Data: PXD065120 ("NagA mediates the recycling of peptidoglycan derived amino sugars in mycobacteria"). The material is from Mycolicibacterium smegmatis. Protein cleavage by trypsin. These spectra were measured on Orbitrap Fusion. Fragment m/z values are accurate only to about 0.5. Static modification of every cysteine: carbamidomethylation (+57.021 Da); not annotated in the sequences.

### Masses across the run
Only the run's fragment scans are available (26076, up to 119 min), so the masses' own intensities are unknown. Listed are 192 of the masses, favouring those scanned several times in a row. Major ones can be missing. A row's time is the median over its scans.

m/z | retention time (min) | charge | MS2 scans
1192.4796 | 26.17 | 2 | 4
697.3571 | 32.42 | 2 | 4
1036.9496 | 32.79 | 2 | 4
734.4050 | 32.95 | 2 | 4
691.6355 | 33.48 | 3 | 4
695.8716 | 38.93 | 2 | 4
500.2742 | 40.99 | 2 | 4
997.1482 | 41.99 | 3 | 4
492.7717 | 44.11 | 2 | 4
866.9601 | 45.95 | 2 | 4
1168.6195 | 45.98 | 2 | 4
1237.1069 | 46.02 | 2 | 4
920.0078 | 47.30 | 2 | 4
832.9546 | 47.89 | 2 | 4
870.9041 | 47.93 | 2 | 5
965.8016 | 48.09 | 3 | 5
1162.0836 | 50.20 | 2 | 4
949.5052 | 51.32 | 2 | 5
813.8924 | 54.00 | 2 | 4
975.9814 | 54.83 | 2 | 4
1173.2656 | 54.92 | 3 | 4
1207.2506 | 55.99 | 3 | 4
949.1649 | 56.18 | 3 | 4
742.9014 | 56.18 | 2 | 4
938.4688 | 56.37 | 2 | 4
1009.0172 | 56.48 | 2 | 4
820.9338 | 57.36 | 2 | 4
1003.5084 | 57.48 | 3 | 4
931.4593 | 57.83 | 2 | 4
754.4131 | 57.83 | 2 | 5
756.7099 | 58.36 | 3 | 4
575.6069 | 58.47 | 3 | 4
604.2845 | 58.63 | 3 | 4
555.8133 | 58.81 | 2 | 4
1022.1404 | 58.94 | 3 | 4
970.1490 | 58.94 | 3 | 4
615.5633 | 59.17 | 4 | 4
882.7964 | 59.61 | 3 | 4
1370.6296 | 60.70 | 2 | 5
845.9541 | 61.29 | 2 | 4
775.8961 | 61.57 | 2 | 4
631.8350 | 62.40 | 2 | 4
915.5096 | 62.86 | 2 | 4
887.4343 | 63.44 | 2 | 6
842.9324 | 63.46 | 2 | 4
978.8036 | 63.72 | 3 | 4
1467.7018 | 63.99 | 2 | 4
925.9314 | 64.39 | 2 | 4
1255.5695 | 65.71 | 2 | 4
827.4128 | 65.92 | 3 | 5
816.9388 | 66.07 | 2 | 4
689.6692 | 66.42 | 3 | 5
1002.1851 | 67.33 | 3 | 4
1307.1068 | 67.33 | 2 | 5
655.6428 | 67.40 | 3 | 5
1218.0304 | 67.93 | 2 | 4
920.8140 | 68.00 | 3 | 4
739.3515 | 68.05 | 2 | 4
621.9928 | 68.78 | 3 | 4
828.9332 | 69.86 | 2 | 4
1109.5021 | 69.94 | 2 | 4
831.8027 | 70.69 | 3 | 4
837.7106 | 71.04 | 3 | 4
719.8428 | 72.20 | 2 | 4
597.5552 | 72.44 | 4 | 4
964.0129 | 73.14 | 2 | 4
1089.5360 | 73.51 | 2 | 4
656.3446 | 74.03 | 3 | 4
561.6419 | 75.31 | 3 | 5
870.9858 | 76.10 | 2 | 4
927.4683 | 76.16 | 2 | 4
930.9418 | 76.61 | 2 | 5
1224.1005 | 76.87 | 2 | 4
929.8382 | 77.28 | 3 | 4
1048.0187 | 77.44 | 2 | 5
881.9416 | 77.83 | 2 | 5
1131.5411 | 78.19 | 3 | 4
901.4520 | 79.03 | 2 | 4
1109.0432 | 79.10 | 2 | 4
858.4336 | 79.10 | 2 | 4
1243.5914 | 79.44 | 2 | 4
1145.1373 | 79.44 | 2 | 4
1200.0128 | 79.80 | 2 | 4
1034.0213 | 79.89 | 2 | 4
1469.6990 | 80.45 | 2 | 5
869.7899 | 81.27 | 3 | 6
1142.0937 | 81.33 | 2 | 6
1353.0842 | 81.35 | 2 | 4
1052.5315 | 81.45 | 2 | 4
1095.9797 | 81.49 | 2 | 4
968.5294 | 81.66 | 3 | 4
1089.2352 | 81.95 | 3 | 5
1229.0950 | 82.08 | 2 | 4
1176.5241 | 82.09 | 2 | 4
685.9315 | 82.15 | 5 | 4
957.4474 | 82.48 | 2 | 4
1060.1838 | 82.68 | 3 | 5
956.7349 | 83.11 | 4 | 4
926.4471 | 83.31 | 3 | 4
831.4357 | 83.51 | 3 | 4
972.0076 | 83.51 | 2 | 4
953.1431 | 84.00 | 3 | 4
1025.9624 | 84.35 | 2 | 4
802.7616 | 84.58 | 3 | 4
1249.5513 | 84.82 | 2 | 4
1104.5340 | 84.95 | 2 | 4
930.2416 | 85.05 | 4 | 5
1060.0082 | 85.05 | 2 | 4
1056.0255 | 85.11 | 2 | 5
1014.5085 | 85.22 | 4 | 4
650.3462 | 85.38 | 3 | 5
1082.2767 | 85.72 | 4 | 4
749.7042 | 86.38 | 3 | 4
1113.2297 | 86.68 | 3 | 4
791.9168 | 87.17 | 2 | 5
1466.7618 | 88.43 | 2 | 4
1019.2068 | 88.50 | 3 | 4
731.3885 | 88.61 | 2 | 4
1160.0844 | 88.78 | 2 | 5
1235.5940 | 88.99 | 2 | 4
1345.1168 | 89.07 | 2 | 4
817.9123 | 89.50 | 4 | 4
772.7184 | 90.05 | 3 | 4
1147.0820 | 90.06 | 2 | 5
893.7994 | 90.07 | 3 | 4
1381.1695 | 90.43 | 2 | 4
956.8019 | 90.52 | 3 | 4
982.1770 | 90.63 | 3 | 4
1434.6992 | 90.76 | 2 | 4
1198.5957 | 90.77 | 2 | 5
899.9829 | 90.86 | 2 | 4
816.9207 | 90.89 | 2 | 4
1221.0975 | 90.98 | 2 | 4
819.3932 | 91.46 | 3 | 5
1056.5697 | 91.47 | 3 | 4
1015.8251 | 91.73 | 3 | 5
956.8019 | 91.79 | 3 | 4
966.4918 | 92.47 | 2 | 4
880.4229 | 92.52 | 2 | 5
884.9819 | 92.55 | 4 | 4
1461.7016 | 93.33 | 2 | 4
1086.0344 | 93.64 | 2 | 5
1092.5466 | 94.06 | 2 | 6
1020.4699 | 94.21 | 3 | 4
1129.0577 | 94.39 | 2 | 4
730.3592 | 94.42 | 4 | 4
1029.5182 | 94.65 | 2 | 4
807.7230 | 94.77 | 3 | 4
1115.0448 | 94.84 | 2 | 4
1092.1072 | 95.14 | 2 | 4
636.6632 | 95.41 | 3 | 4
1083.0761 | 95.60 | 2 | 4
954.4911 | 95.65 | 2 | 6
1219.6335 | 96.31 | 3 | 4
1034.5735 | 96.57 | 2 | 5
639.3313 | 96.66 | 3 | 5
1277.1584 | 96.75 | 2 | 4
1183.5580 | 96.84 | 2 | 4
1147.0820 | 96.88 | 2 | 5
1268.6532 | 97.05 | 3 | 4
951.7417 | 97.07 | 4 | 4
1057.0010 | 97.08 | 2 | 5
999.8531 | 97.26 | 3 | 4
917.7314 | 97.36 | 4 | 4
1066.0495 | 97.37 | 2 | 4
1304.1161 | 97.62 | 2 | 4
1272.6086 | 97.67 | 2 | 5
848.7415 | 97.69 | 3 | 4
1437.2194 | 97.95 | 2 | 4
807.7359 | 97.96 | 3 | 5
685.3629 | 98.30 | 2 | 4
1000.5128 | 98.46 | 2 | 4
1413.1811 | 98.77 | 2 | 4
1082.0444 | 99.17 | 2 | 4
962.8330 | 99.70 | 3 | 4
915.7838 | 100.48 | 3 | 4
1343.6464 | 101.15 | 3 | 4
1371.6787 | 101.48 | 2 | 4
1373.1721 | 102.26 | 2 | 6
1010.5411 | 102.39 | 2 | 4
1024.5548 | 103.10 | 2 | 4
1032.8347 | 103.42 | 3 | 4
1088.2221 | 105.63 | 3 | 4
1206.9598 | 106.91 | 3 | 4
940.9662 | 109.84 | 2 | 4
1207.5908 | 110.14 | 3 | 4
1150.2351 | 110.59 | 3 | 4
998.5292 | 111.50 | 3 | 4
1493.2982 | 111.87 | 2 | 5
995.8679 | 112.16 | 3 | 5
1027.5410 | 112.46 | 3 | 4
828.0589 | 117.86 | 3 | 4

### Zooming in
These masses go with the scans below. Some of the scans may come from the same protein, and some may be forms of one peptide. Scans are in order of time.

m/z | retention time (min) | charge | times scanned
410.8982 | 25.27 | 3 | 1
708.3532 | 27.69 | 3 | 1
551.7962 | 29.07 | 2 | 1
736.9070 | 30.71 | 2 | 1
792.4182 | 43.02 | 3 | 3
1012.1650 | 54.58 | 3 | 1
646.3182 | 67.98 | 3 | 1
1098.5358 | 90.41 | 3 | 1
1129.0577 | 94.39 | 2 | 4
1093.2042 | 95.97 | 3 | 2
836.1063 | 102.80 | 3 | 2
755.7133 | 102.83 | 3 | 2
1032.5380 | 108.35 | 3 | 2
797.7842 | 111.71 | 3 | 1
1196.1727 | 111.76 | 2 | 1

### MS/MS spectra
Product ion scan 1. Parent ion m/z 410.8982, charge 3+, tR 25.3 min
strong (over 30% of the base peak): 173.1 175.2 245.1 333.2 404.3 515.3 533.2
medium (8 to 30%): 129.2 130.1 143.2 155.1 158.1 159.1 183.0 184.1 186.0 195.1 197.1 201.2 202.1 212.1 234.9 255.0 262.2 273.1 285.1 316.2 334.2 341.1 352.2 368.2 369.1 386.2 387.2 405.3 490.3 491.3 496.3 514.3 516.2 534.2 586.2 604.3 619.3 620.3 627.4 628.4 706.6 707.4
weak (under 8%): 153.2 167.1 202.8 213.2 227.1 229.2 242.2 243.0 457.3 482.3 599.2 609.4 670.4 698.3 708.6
Suggested sequence: KLQGSLAEAASR
Posterior probability: 0.99
Annotation:
175.2 y1 +R
262.2 y2 +S
333.2 y3 +A
167.1 y3++
404.3 y4 +A
202.8 y4++
533.2 y5 +E
604.3 y6 +A
242.2 b2 +KL
514.3 b5 +QGS
627.4 b6 +L
698.3 b7 +A
158.1 y1-NH3
245.1 y2-NH3
316.2 y3-NH3
386.2 y4-H2O
515.3 y5-H2O
496.3 b5-H2O
609.4 b6-H2O
405.3 y4 13C
516.2 y5-H2O 13C
534.2 y5 13C
628.4 b6 13C

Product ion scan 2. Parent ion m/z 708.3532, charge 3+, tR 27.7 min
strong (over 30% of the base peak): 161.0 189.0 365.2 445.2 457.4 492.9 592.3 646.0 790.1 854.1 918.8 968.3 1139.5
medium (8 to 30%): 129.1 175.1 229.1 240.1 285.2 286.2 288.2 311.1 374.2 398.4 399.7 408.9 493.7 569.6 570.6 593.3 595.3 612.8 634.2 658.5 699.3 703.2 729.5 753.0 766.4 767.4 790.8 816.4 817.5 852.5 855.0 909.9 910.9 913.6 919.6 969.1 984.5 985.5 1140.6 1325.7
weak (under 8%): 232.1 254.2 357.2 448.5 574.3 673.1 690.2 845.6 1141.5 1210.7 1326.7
Suggested sequence: GMVEKPRPEDAPSHFAAAGR
Posterior probability: 0.99
Annotation:
175.1 y1 +R
232.1 y2 +G
374.2 y4 +AA
445.2 y5 +A
592.3 y6 +F
729.5 y7 +H
365.2 y7++
816.4 y8 +S
408.9 y8++
913.6 y9 +P
457.4 y9++
984.5 y10 +A
492.9 y10++
1325.7 y13 +PED
790.1 y15++ +PR
854.1 y16++ +K
918.8 y17++ +E
612.8 y17+++
968.3 y18++ +V
189.0 b2 +GM
288.2 b3 +V
399.7 b7++
1139.5 b10 +PED
1210.7 b11 +A
766.4 b14++ +PSH
285.2 y3-H2O
286.2 y3-NH3
357.2 y4-NH3
574.3 y6-H2O
161.0 a2
646.0 y18+++ or b12-NH3++
593.3 y6 13C
985.5 y10 13C
1140.6 b10 13C
1326.7 y13 13C

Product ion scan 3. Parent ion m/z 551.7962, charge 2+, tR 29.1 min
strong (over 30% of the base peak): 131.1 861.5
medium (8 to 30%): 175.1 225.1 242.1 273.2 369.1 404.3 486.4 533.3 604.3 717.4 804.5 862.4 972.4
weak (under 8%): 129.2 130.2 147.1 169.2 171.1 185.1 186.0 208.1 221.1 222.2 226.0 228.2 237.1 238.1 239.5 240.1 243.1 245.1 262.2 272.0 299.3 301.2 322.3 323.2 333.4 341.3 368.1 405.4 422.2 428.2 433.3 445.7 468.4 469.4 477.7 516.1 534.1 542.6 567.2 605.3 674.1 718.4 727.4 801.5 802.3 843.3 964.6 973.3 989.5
Relative to scan 1, this peptide measures about 128.09 Da lighter. Shared peaks include scan 1's y1, y2, y3, y4, y5 and y6.
Suggested sequence: LQGSLAEAASR
Posterior probability: 0.99
Annotation:
175.1 y1 +R
262.2 y2 +S
333.4 y3 +A
404.3 y4 +A
533.3 y5 +E
604.3 y6 +A
717.4 y7 +L
804.5 y8 +S
861.5 y9 +G
989.5 y10 +Q
242.1 b2 +LQ
299.3 b3 +G
245.1 y2-NH3
972.4 y10-NH3
486.4 y10-H2O++
225.1 b2-NH3
369.1 b4-NH3
534.1 y5 13C
605.3 y6 13C
718.4 y7 13C
862.4 y9 13C
973.3 y10-NH3 13C

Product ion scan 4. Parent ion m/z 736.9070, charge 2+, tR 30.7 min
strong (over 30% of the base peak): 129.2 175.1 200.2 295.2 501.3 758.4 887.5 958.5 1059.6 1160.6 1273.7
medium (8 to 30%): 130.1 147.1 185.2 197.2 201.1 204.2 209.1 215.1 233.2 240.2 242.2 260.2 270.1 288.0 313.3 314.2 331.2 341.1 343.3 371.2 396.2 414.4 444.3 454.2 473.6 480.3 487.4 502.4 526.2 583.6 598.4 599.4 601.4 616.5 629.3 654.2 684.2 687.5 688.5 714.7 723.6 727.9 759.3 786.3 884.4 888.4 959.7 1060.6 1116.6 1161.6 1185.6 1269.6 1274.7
Suggested sequence: AKLTTAEAAN[Deamidated]GIGVR
Posterior probability: 0.98
Annotation:
175.1 y1 +R
331.2 y3 +GV
444.3 y4 +I
501.3 y5 +G
616.5 y6 +N[Deamidated]
687.5 y7 +A
758.4 y8 +A
887.5 y9 +E
958.5 y10 +A
1059.6 y11 +T
1160.6 y12 +T
1273.7 y13 +L
200.2 b2 +AK
313.3 b3 +L
414.4 b4 +T
786.3 b8
598.4 y6-H2O
599.4 y6-NH3
295.2 b3-H2O
396.2 b4-H2O
487.4 a5
727.9 p-H2O++
502.4 y5 13C
759.3 y8 13C
888.4 y9 13C
1060.6 y11 13C
1161.6 y12 13C
1274.7 y13 13C

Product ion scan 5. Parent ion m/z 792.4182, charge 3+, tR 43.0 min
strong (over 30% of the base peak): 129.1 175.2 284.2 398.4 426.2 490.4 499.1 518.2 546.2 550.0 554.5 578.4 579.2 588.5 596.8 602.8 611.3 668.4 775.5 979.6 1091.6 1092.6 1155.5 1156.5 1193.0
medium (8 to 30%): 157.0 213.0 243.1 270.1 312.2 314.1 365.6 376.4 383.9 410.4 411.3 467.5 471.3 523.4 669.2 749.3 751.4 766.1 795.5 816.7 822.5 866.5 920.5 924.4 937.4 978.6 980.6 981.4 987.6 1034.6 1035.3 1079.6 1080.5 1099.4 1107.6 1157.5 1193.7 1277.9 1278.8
Suggested sequence: LKRPWLANQIGPDAM[Oxidation]ELNHR
Posterior probability: 0.99
Annotation:
175.2 y1 +R
312.2 y2 +H
426.2 y3 +N
270.1 y4++ +L
668.4 y5 +E
550.0 y9++
1155.5 y10 +G
578.4 y10++
398.4 b3 +LKR
979.6 b8
490.4 b8++
1107.6 b9 +Q
554.5 b9++
611.3 b10++ +I
1277.9 b11 +G
980.6 b8 13C
1278.8 b11 13C

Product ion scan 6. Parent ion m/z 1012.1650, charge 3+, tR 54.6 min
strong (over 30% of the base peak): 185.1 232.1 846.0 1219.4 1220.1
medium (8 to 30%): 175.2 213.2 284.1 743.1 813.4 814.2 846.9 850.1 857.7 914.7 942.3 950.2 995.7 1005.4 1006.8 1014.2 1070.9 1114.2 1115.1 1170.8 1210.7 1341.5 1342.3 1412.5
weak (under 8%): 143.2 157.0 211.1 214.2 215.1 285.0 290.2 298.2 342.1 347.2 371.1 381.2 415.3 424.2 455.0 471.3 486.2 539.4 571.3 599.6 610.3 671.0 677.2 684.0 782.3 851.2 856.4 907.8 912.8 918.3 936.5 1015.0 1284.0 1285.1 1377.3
Suggested sequence: DPNGYVPIGSNPWRGPPVPYGQPIEDGR
Posterior probability: 0.90
Annotation:
175.2 y1 +R
232.1 y2 +G
347.2 y3 +D
213.2 b2 +DP
743.1 b7
856.4 b8 +I
157.0 y1-H2O
571.3 y5-H2O
185.1 a2

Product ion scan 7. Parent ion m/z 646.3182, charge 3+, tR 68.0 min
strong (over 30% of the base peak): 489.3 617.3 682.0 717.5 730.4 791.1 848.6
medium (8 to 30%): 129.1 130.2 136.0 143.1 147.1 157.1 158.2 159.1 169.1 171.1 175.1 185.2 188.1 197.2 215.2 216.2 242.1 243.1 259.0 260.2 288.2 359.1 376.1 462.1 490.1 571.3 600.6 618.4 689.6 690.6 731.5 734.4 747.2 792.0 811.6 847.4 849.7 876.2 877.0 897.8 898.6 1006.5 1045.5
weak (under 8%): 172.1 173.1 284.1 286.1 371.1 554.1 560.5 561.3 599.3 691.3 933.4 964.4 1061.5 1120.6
Suggested sequence: AAVDFALERDDYGPELR
Posterior probability: 0.99
Annotation:
175.1 y1 +R
288.2 y2 +L
571.3 y5 +GPE
286.1 y5++
734.4 y6 +Y
964.4 y8 +DD
1120.6 y9 +R
682.0 y11++ +LE
717.5 y12++ +A
791.1 y13++ +F
848.6 y14++ +D
933.4 y16++ +AV
143.1 b2 +AA
242.1 b3 +V
157.1 y1-H2O
136.0 imm(Y)

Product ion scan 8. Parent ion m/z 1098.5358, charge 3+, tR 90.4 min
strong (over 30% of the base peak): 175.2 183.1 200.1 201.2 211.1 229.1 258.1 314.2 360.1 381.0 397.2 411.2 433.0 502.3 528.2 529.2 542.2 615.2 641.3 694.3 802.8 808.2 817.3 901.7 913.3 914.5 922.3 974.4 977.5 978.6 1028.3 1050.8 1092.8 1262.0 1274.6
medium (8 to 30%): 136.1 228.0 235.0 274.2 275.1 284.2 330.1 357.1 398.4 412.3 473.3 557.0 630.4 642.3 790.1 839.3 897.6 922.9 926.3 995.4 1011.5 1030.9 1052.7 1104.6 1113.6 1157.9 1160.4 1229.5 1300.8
Suggested sequence: EVMISVIAHAGDGNTHPLIVFDPADEAM[Oxidation]TAR
Posterior probability: 0.90
Annotation:
175.2 y1 +R
694.3 y6
977.5 y9 +PAD
1157.9 y22++
1262.0 y24++ +AH
229.1 b2 +EV
360.1 b3 +M
473.3 b4 +I
817.3 b16++
922.3 b18++ +PL
615.2 b18+++
978.6 b19++ +I
1028.3 b20++ +V
1300.8 b25++
542.2 b5-H2O
201.2 a2
330.1 y3-NH3 or b6++
641.3 b6-H2O or b13++

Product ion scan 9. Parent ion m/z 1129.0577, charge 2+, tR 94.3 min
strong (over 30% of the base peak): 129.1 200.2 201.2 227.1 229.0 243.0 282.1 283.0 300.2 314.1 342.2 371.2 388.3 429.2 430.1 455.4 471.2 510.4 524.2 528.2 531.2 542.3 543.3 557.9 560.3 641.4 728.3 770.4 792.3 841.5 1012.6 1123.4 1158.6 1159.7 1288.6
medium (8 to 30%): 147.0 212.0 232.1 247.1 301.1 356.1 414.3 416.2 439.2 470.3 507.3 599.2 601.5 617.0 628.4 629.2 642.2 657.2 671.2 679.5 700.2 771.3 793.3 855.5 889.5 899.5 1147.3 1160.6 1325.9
Suggested sequence: DLIEAVEAEEPATEAETAQIK
Posterior probability: 0.99
Annotation:
147.0 y1 +K
388.3 y3 +QI
560.3 y5 +TA
889.5 y8 +EAE
531.2 y10++ +AT
1158.6 y11 +P
229.0 b2 +DL
342.2 b3 +I
471.2 b4 +E
542.3 b5 +A
641.4 b6 +V
770.4 b7 +E
841.5 b8 +A
129.1 y1-H2O
212.0 b2-NH3
524.2 b5-H2O
201.2 a2
314.1 a3
1159.7 y11 13C

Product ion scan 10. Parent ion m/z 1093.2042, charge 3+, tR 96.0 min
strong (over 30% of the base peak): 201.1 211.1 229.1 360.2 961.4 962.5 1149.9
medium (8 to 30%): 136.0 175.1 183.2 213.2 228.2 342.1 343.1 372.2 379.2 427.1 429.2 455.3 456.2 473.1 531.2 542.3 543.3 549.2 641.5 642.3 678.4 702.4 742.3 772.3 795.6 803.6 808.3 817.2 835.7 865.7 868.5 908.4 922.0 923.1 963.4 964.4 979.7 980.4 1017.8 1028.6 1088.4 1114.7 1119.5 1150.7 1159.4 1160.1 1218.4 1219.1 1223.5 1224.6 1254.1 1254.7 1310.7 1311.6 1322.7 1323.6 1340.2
Relative to scan 8, this peptide measures about 15.99 Da lighter. The peaks in common include that scan's b2, b3, b4, b16++, b18++ and y1. Shifted by that mass, divided by the ion's charge: scan 8's y6 to 678.4, y9 to 961.4, y22++ to 1149.9, y24++ to 1254.1.
Suggested sequence: EVMISVIAHAGDGNTHPLIVFDPADEAMTAR
Posterior probability: 0.99
Annotation:
175.1 y1 +R
549.2 y5
678.4 y6 +E
961.4 y9 +PAD
1223.5 y11 +FD
1322.7 y12 +V
1149.9 y22++
1218.4 y23++ +H
1254.1 y24++ +A
229.1 b2 +EV
360.2 b3 +M
473.1 b4 +I
772.3 b7 +SVI
980.4 b9 +AH
817.2 b16++
865.7 b17++ +P
922.0 b18++ +L
1159.4 b22++
228.2 y2-H2O
211.1 b2-H2O
342.1 b3-H2O
455.3 b4-H2O
542.3 b5-H2O
201.1 a2
962.5 y9 13C

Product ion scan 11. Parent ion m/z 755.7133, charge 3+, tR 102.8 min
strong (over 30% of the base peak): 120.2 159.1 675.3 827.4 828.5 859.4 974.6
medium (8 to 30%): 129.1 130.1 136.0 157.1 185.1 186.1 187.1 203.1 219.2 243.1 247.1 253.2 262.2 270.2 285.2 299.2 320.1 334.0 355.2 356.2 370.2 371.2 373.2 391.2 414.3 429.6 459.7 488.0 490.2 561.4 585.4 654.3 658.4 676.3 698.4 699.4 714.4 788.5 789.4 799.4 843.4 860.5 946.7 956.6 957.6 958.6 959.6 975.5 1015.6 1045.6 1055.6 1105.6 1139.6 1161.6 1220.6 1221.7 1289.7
Suggested sequence: IRPSMLEFMDSVAINAVEDK
Posterior probability: 0.99
Annotation:
262.2 y2 +DK
391.2 y3 +E
490.2 y4 +V
561.4 y5 +A
675.3 y6 +N
788.5 y7 +I
859.4 y8 +A
958.6 y9 +V
1045.6 y10 +S
270.2 b2 +IR
585.4 b5 +PSM
698.4 b6 +L
827.4 b7 +E
414.3 b7++
974.6 b8 +F
488.0 b8++
1105.6 b9 +M
1220.6 b10 +D
654.3 b11++ +S
373.2 y3-H2O
253.2 b2-NH3
956.6 b8-H2O
799.4 a7
120.2 imm(F)
676.3 y6 13C
699.4 b6 13C
789.4 y7 13C
828.5 b7 13C
860.5 y8 13C
957.6 b8-H2O 13C
959.6 y9 13C
975.5 b8 13C
1221.7 b10 13C

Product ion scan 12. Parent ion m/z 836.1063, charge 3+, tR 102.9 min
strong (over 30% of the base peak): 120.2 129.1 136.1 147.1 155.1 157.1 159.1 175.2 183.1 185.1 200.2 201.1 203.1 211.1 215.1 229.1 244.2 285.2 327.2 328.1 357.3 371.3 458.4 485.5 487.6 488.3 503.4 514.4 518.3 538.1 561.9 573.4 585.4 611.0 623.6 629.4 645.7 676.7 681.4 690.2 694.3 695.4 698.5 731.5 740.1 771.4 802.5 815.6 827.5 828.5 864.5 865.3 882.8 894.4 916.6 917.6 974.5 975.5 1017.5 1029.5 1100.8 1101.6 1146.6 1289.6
Relative to scan 11, this peptide measures about 241.18 Da heavier. Shared peaks include that scan's b5, b6, b7 and b8. Shifted by that mass: scan 11's y2 to 503.4 (y4 here), y4 to 731.5 (y6 here), y5 to 802.5 (y7 here), y6 to 916.6 (y8 here), y7 to 1029.5 (y9 here).
Suggested sequence: IRPSMLEFMDSVAINAVEDKLK
Posterior probability: 0.99
Annotation:
147.1 y1 +K
503.4 y4 +DKL
731.5 y6 +VE
802.5 y7 +A
916.6 y8 +N
1029.5 y9 +I
1100.8 y10 +A
585.4 b5
698.5 b6 +L
827.5 b7 +E
974.5 b8 +F
611.0 b10++ +MD
129.1 y1-H2O
120.2 imm(F)
828.5 b7 13C
917.6 y8 13C
975.5 b8 13C
1101.6 y10 13C

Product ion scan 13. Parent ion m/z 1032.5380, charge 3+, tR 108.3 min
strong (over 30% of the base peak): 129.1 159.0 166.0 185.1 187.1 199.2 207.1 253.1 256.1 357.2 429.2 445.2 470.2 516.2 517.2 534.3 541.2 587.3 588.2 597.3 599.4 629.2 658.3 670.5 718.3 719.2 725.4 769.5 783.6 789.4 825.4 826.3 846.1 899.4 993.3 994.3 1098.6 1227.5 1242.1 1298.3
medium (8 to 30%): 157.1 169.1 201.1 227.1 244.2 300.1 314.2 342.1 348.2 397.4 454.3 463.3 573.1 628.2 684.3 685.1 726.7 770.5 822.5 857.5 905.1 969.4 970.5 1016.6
Suggested sequence: KDLIEAVEAEEPATEAETAQIKDLIAALGG
Posterior probability: 0.90
Annotation:
857.5 y9
970.5 y10 +I
244.2 b2 +KD
357.2 b3 +L
470.2 b4 +I
599.4 b5 +E
670.5 b6 +A
769.5 b7 +V
969.4 b9 +EA
1227.5 b11 +EE
1242.1 b23++
1298.3 b24++ +L
227.1 b2-NH3
300.1 b5++ or y4-NH3
1098.6 y11 or b10

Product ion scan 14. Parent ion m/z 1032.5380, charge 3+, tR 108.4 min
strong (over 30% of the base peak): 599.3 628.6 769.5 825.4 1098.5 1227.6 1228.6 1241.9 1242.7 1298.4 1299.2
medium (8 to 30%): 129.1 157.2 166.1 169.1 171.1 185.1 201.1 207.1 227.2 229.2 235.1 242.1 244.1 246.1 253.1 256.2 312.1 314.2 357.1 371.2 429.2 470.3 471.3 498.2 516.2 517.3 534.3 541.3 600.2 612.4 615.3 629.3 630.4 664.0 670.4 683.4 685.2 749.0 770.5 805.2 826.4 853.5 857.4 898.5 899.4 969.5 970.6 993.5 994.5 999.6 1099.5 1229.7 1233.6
Same precursor as scan 13 and at about the same time. Recurring here: that scan's b6, b7, b9, b11, b23++, b24++, y9 and y10.
Suggested sequence: KDLIEAVEAEEPATEAETAQIKDLIAALGG
Posterior probability: 0.99
Annotation:
246.1 y3 +LGG
857.4 y9
429.2 y9++
970.6 y10 +I
244.1 b2 +KD
357.1 b3 +L
470.3 b4 +I
599.3 b5 +E
670.4 b6 +A
769.5 b7 +V
898.5 b8 +E
969.5 b9 +A
1227.6 b11 +EE
749.0 b14++ +PAT
1241.9 b23++
1298.4 b24++ +L
999.6 b19++ or y20++
1098.5 b10 or y11
600.2 b5 13C
770.5 b7 13C
899.4 b8 13C
1228.6 b11 13C

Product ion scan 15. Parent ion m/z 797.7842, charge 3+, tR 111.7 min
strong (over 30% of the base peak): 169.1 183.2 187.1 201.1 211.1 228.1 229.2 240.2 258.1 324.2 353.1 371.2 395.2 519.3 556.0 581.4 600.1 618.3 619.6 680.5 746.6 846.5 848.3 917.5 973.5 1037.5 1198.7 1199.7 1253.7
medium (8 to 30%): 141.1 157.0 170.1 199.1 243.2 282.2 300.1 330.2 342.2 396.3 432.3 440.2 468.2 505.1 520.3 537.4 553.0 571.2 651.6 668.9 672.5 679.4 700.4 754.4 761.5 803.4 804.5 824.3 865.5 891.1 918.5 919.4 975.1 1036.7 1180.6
Suggested sequence: GSLLLEDVGVPLPALADLVSGVEK
Posterior probability: 0.90
Annotation:
432.3 y4
519.3 y5 +S
618.3 y6 +V
846.5 y8 +DL
917.5 y9 +A
1198.7 y12 +PAL
600.1 y12++
754.4 y15++ +VPL
258.1 b3 +GSL
371.2 b4 +L
1180.6 y12-H2O
240.2 b3-H2O
672.5 b14-H2O++
700.4 a7
918.5 y9 13C
1199.7 y12 13C

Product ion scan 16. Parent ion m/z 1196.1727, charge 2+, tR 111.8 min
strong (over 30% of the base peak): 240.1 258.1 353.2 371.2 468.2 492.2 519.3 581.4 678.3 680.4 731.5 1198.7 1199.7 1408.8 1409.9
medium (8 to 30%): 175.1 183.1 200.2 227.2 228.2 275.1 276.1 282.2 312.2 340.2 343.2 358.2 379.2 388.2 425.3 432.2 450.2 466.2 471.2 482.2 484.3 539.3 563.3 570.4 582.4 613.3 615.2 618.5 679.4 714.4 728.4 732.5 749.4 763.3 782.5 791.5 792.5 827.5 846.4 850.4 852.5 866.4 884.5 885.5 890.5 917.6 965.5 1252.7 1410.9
Same neutral mass as scan 15, at another charge and at about the same time. Recurring here: scan 15's b3, b4, y4, y5, y6, y8, y9 and y12.
Suggested sequence: GSLLLEDVGVPLPALADLVSGVEK
Posterior probability: 0.99
Annotation:
276.1 y2 +EK
432.2 y4 +GV
519.3 y5 +S
618.5 y6 +V
731.5 y7 +L
846.4 y8 +D
917.6 y9 +A
1198.7 y12 +PAL
1408.8 y14 +PL
258.1 b3 +GSL
371.2 b4 +L
484.3 b5 +L
613.3 b6 +E
728.4 b7 +D
827.5 b8 +V
884.5 b9 +G
358.2 y3-NH3
714.4 y7-NH3
240.1 b3-H2O
353.2 b4-H2O
965.5 b10-H2O
343.2 a4
732.5 y7 13C
885.5 b9 13C
1409.9 y14 13C

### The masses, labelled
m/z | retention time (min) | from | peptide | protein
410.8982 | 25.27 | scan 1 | KLQGSLAEAASR | MSMEG_6518
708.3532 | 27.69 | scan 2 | GMVEKPRPEDAPSHFAAAGR | galU
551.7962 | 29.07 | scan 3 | LQGSLAEAASR | MSMEG_6518
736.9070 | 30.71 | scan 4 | AKLTTAEAAN[Deamidated]GIGVR | MSMEG_6518
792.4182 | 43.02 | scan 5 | LKRPWLANQIGPDAM[Oxidation]ELNHR | Glycolate oxidase FAD-linked subunit (I7FRG0)
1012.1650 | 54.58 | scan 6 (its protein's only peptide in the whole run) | DPNGYVPIGSNPWRGPPVPYGQPIEDGR | mce4F (rests on one peptide)
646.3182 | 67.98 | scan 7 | AAVDFALERDDYGPELR | galU
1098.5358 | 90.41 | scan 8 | EVMISVIAHAGDGNTHPLIVFDPADEAM[Oxidation]TAR | Glycolate oxidase FAD-linked subunit (I7FRG0)
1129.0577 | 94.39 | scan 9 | DLIEAVEAEEPATEAETAQIK | MSMEG_6518
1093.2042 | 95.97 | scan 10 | EVMISVIAHAGDGNTHPLIVFDPADEAMTAR | Glycolate oxidase FAD-linked subunit (I7FRG0)
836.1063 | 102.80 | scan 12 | IRPSMLEFMDSVAINAVEDKLK | Glycolate oxidase FAD-linked subunit (I7FRG0)
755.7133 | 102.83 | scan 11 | IRPSMLEFMDSVAINAVEDK | Glycolate oxidase FAD-linked subunit (I7FRG0)
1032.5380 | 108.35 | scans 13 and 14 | KDLIEAVEAEEPATEAETAQIKDLIAALGG | MSMEG_6518
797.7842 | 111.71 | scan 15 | GSLLLEDVGVPLPALADLVSGVEK | Glycolate oxidase FAD-linked subunit (I7FRG0)
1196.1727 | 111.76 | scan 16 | GSLLLEDVGVPLPALADLVSGVEK | Glycolate oxidase FAD-linked subunit (I7FRG0)

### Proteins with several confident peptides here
- Scans 1, 3, 4, 9, 13 and 14: 5 peptides of Uncharacterized protein MSMEG_6518/MSMEI_6344 (MSMEG_6518, A0R6E3). These scans cover residues 30-41 and 85-129 of its 129 residues.
- Scans 2 and 7: 2 peptides of UTP--glucose-1-phosphate uridylyltransferase (galU, I7G7R7). These scans cover residues 201-220 and 279-295 of its 307 residues.
- Scans 5, 8, 10, 11, 12, 15 and 16: 5 peptides of Glycolate oxidase FAD-linked subunit (MSMEI_4909, I7FRG0). These scans cover residues 243-264, 332-355, 361-391 and 419-438 of its 455 residues.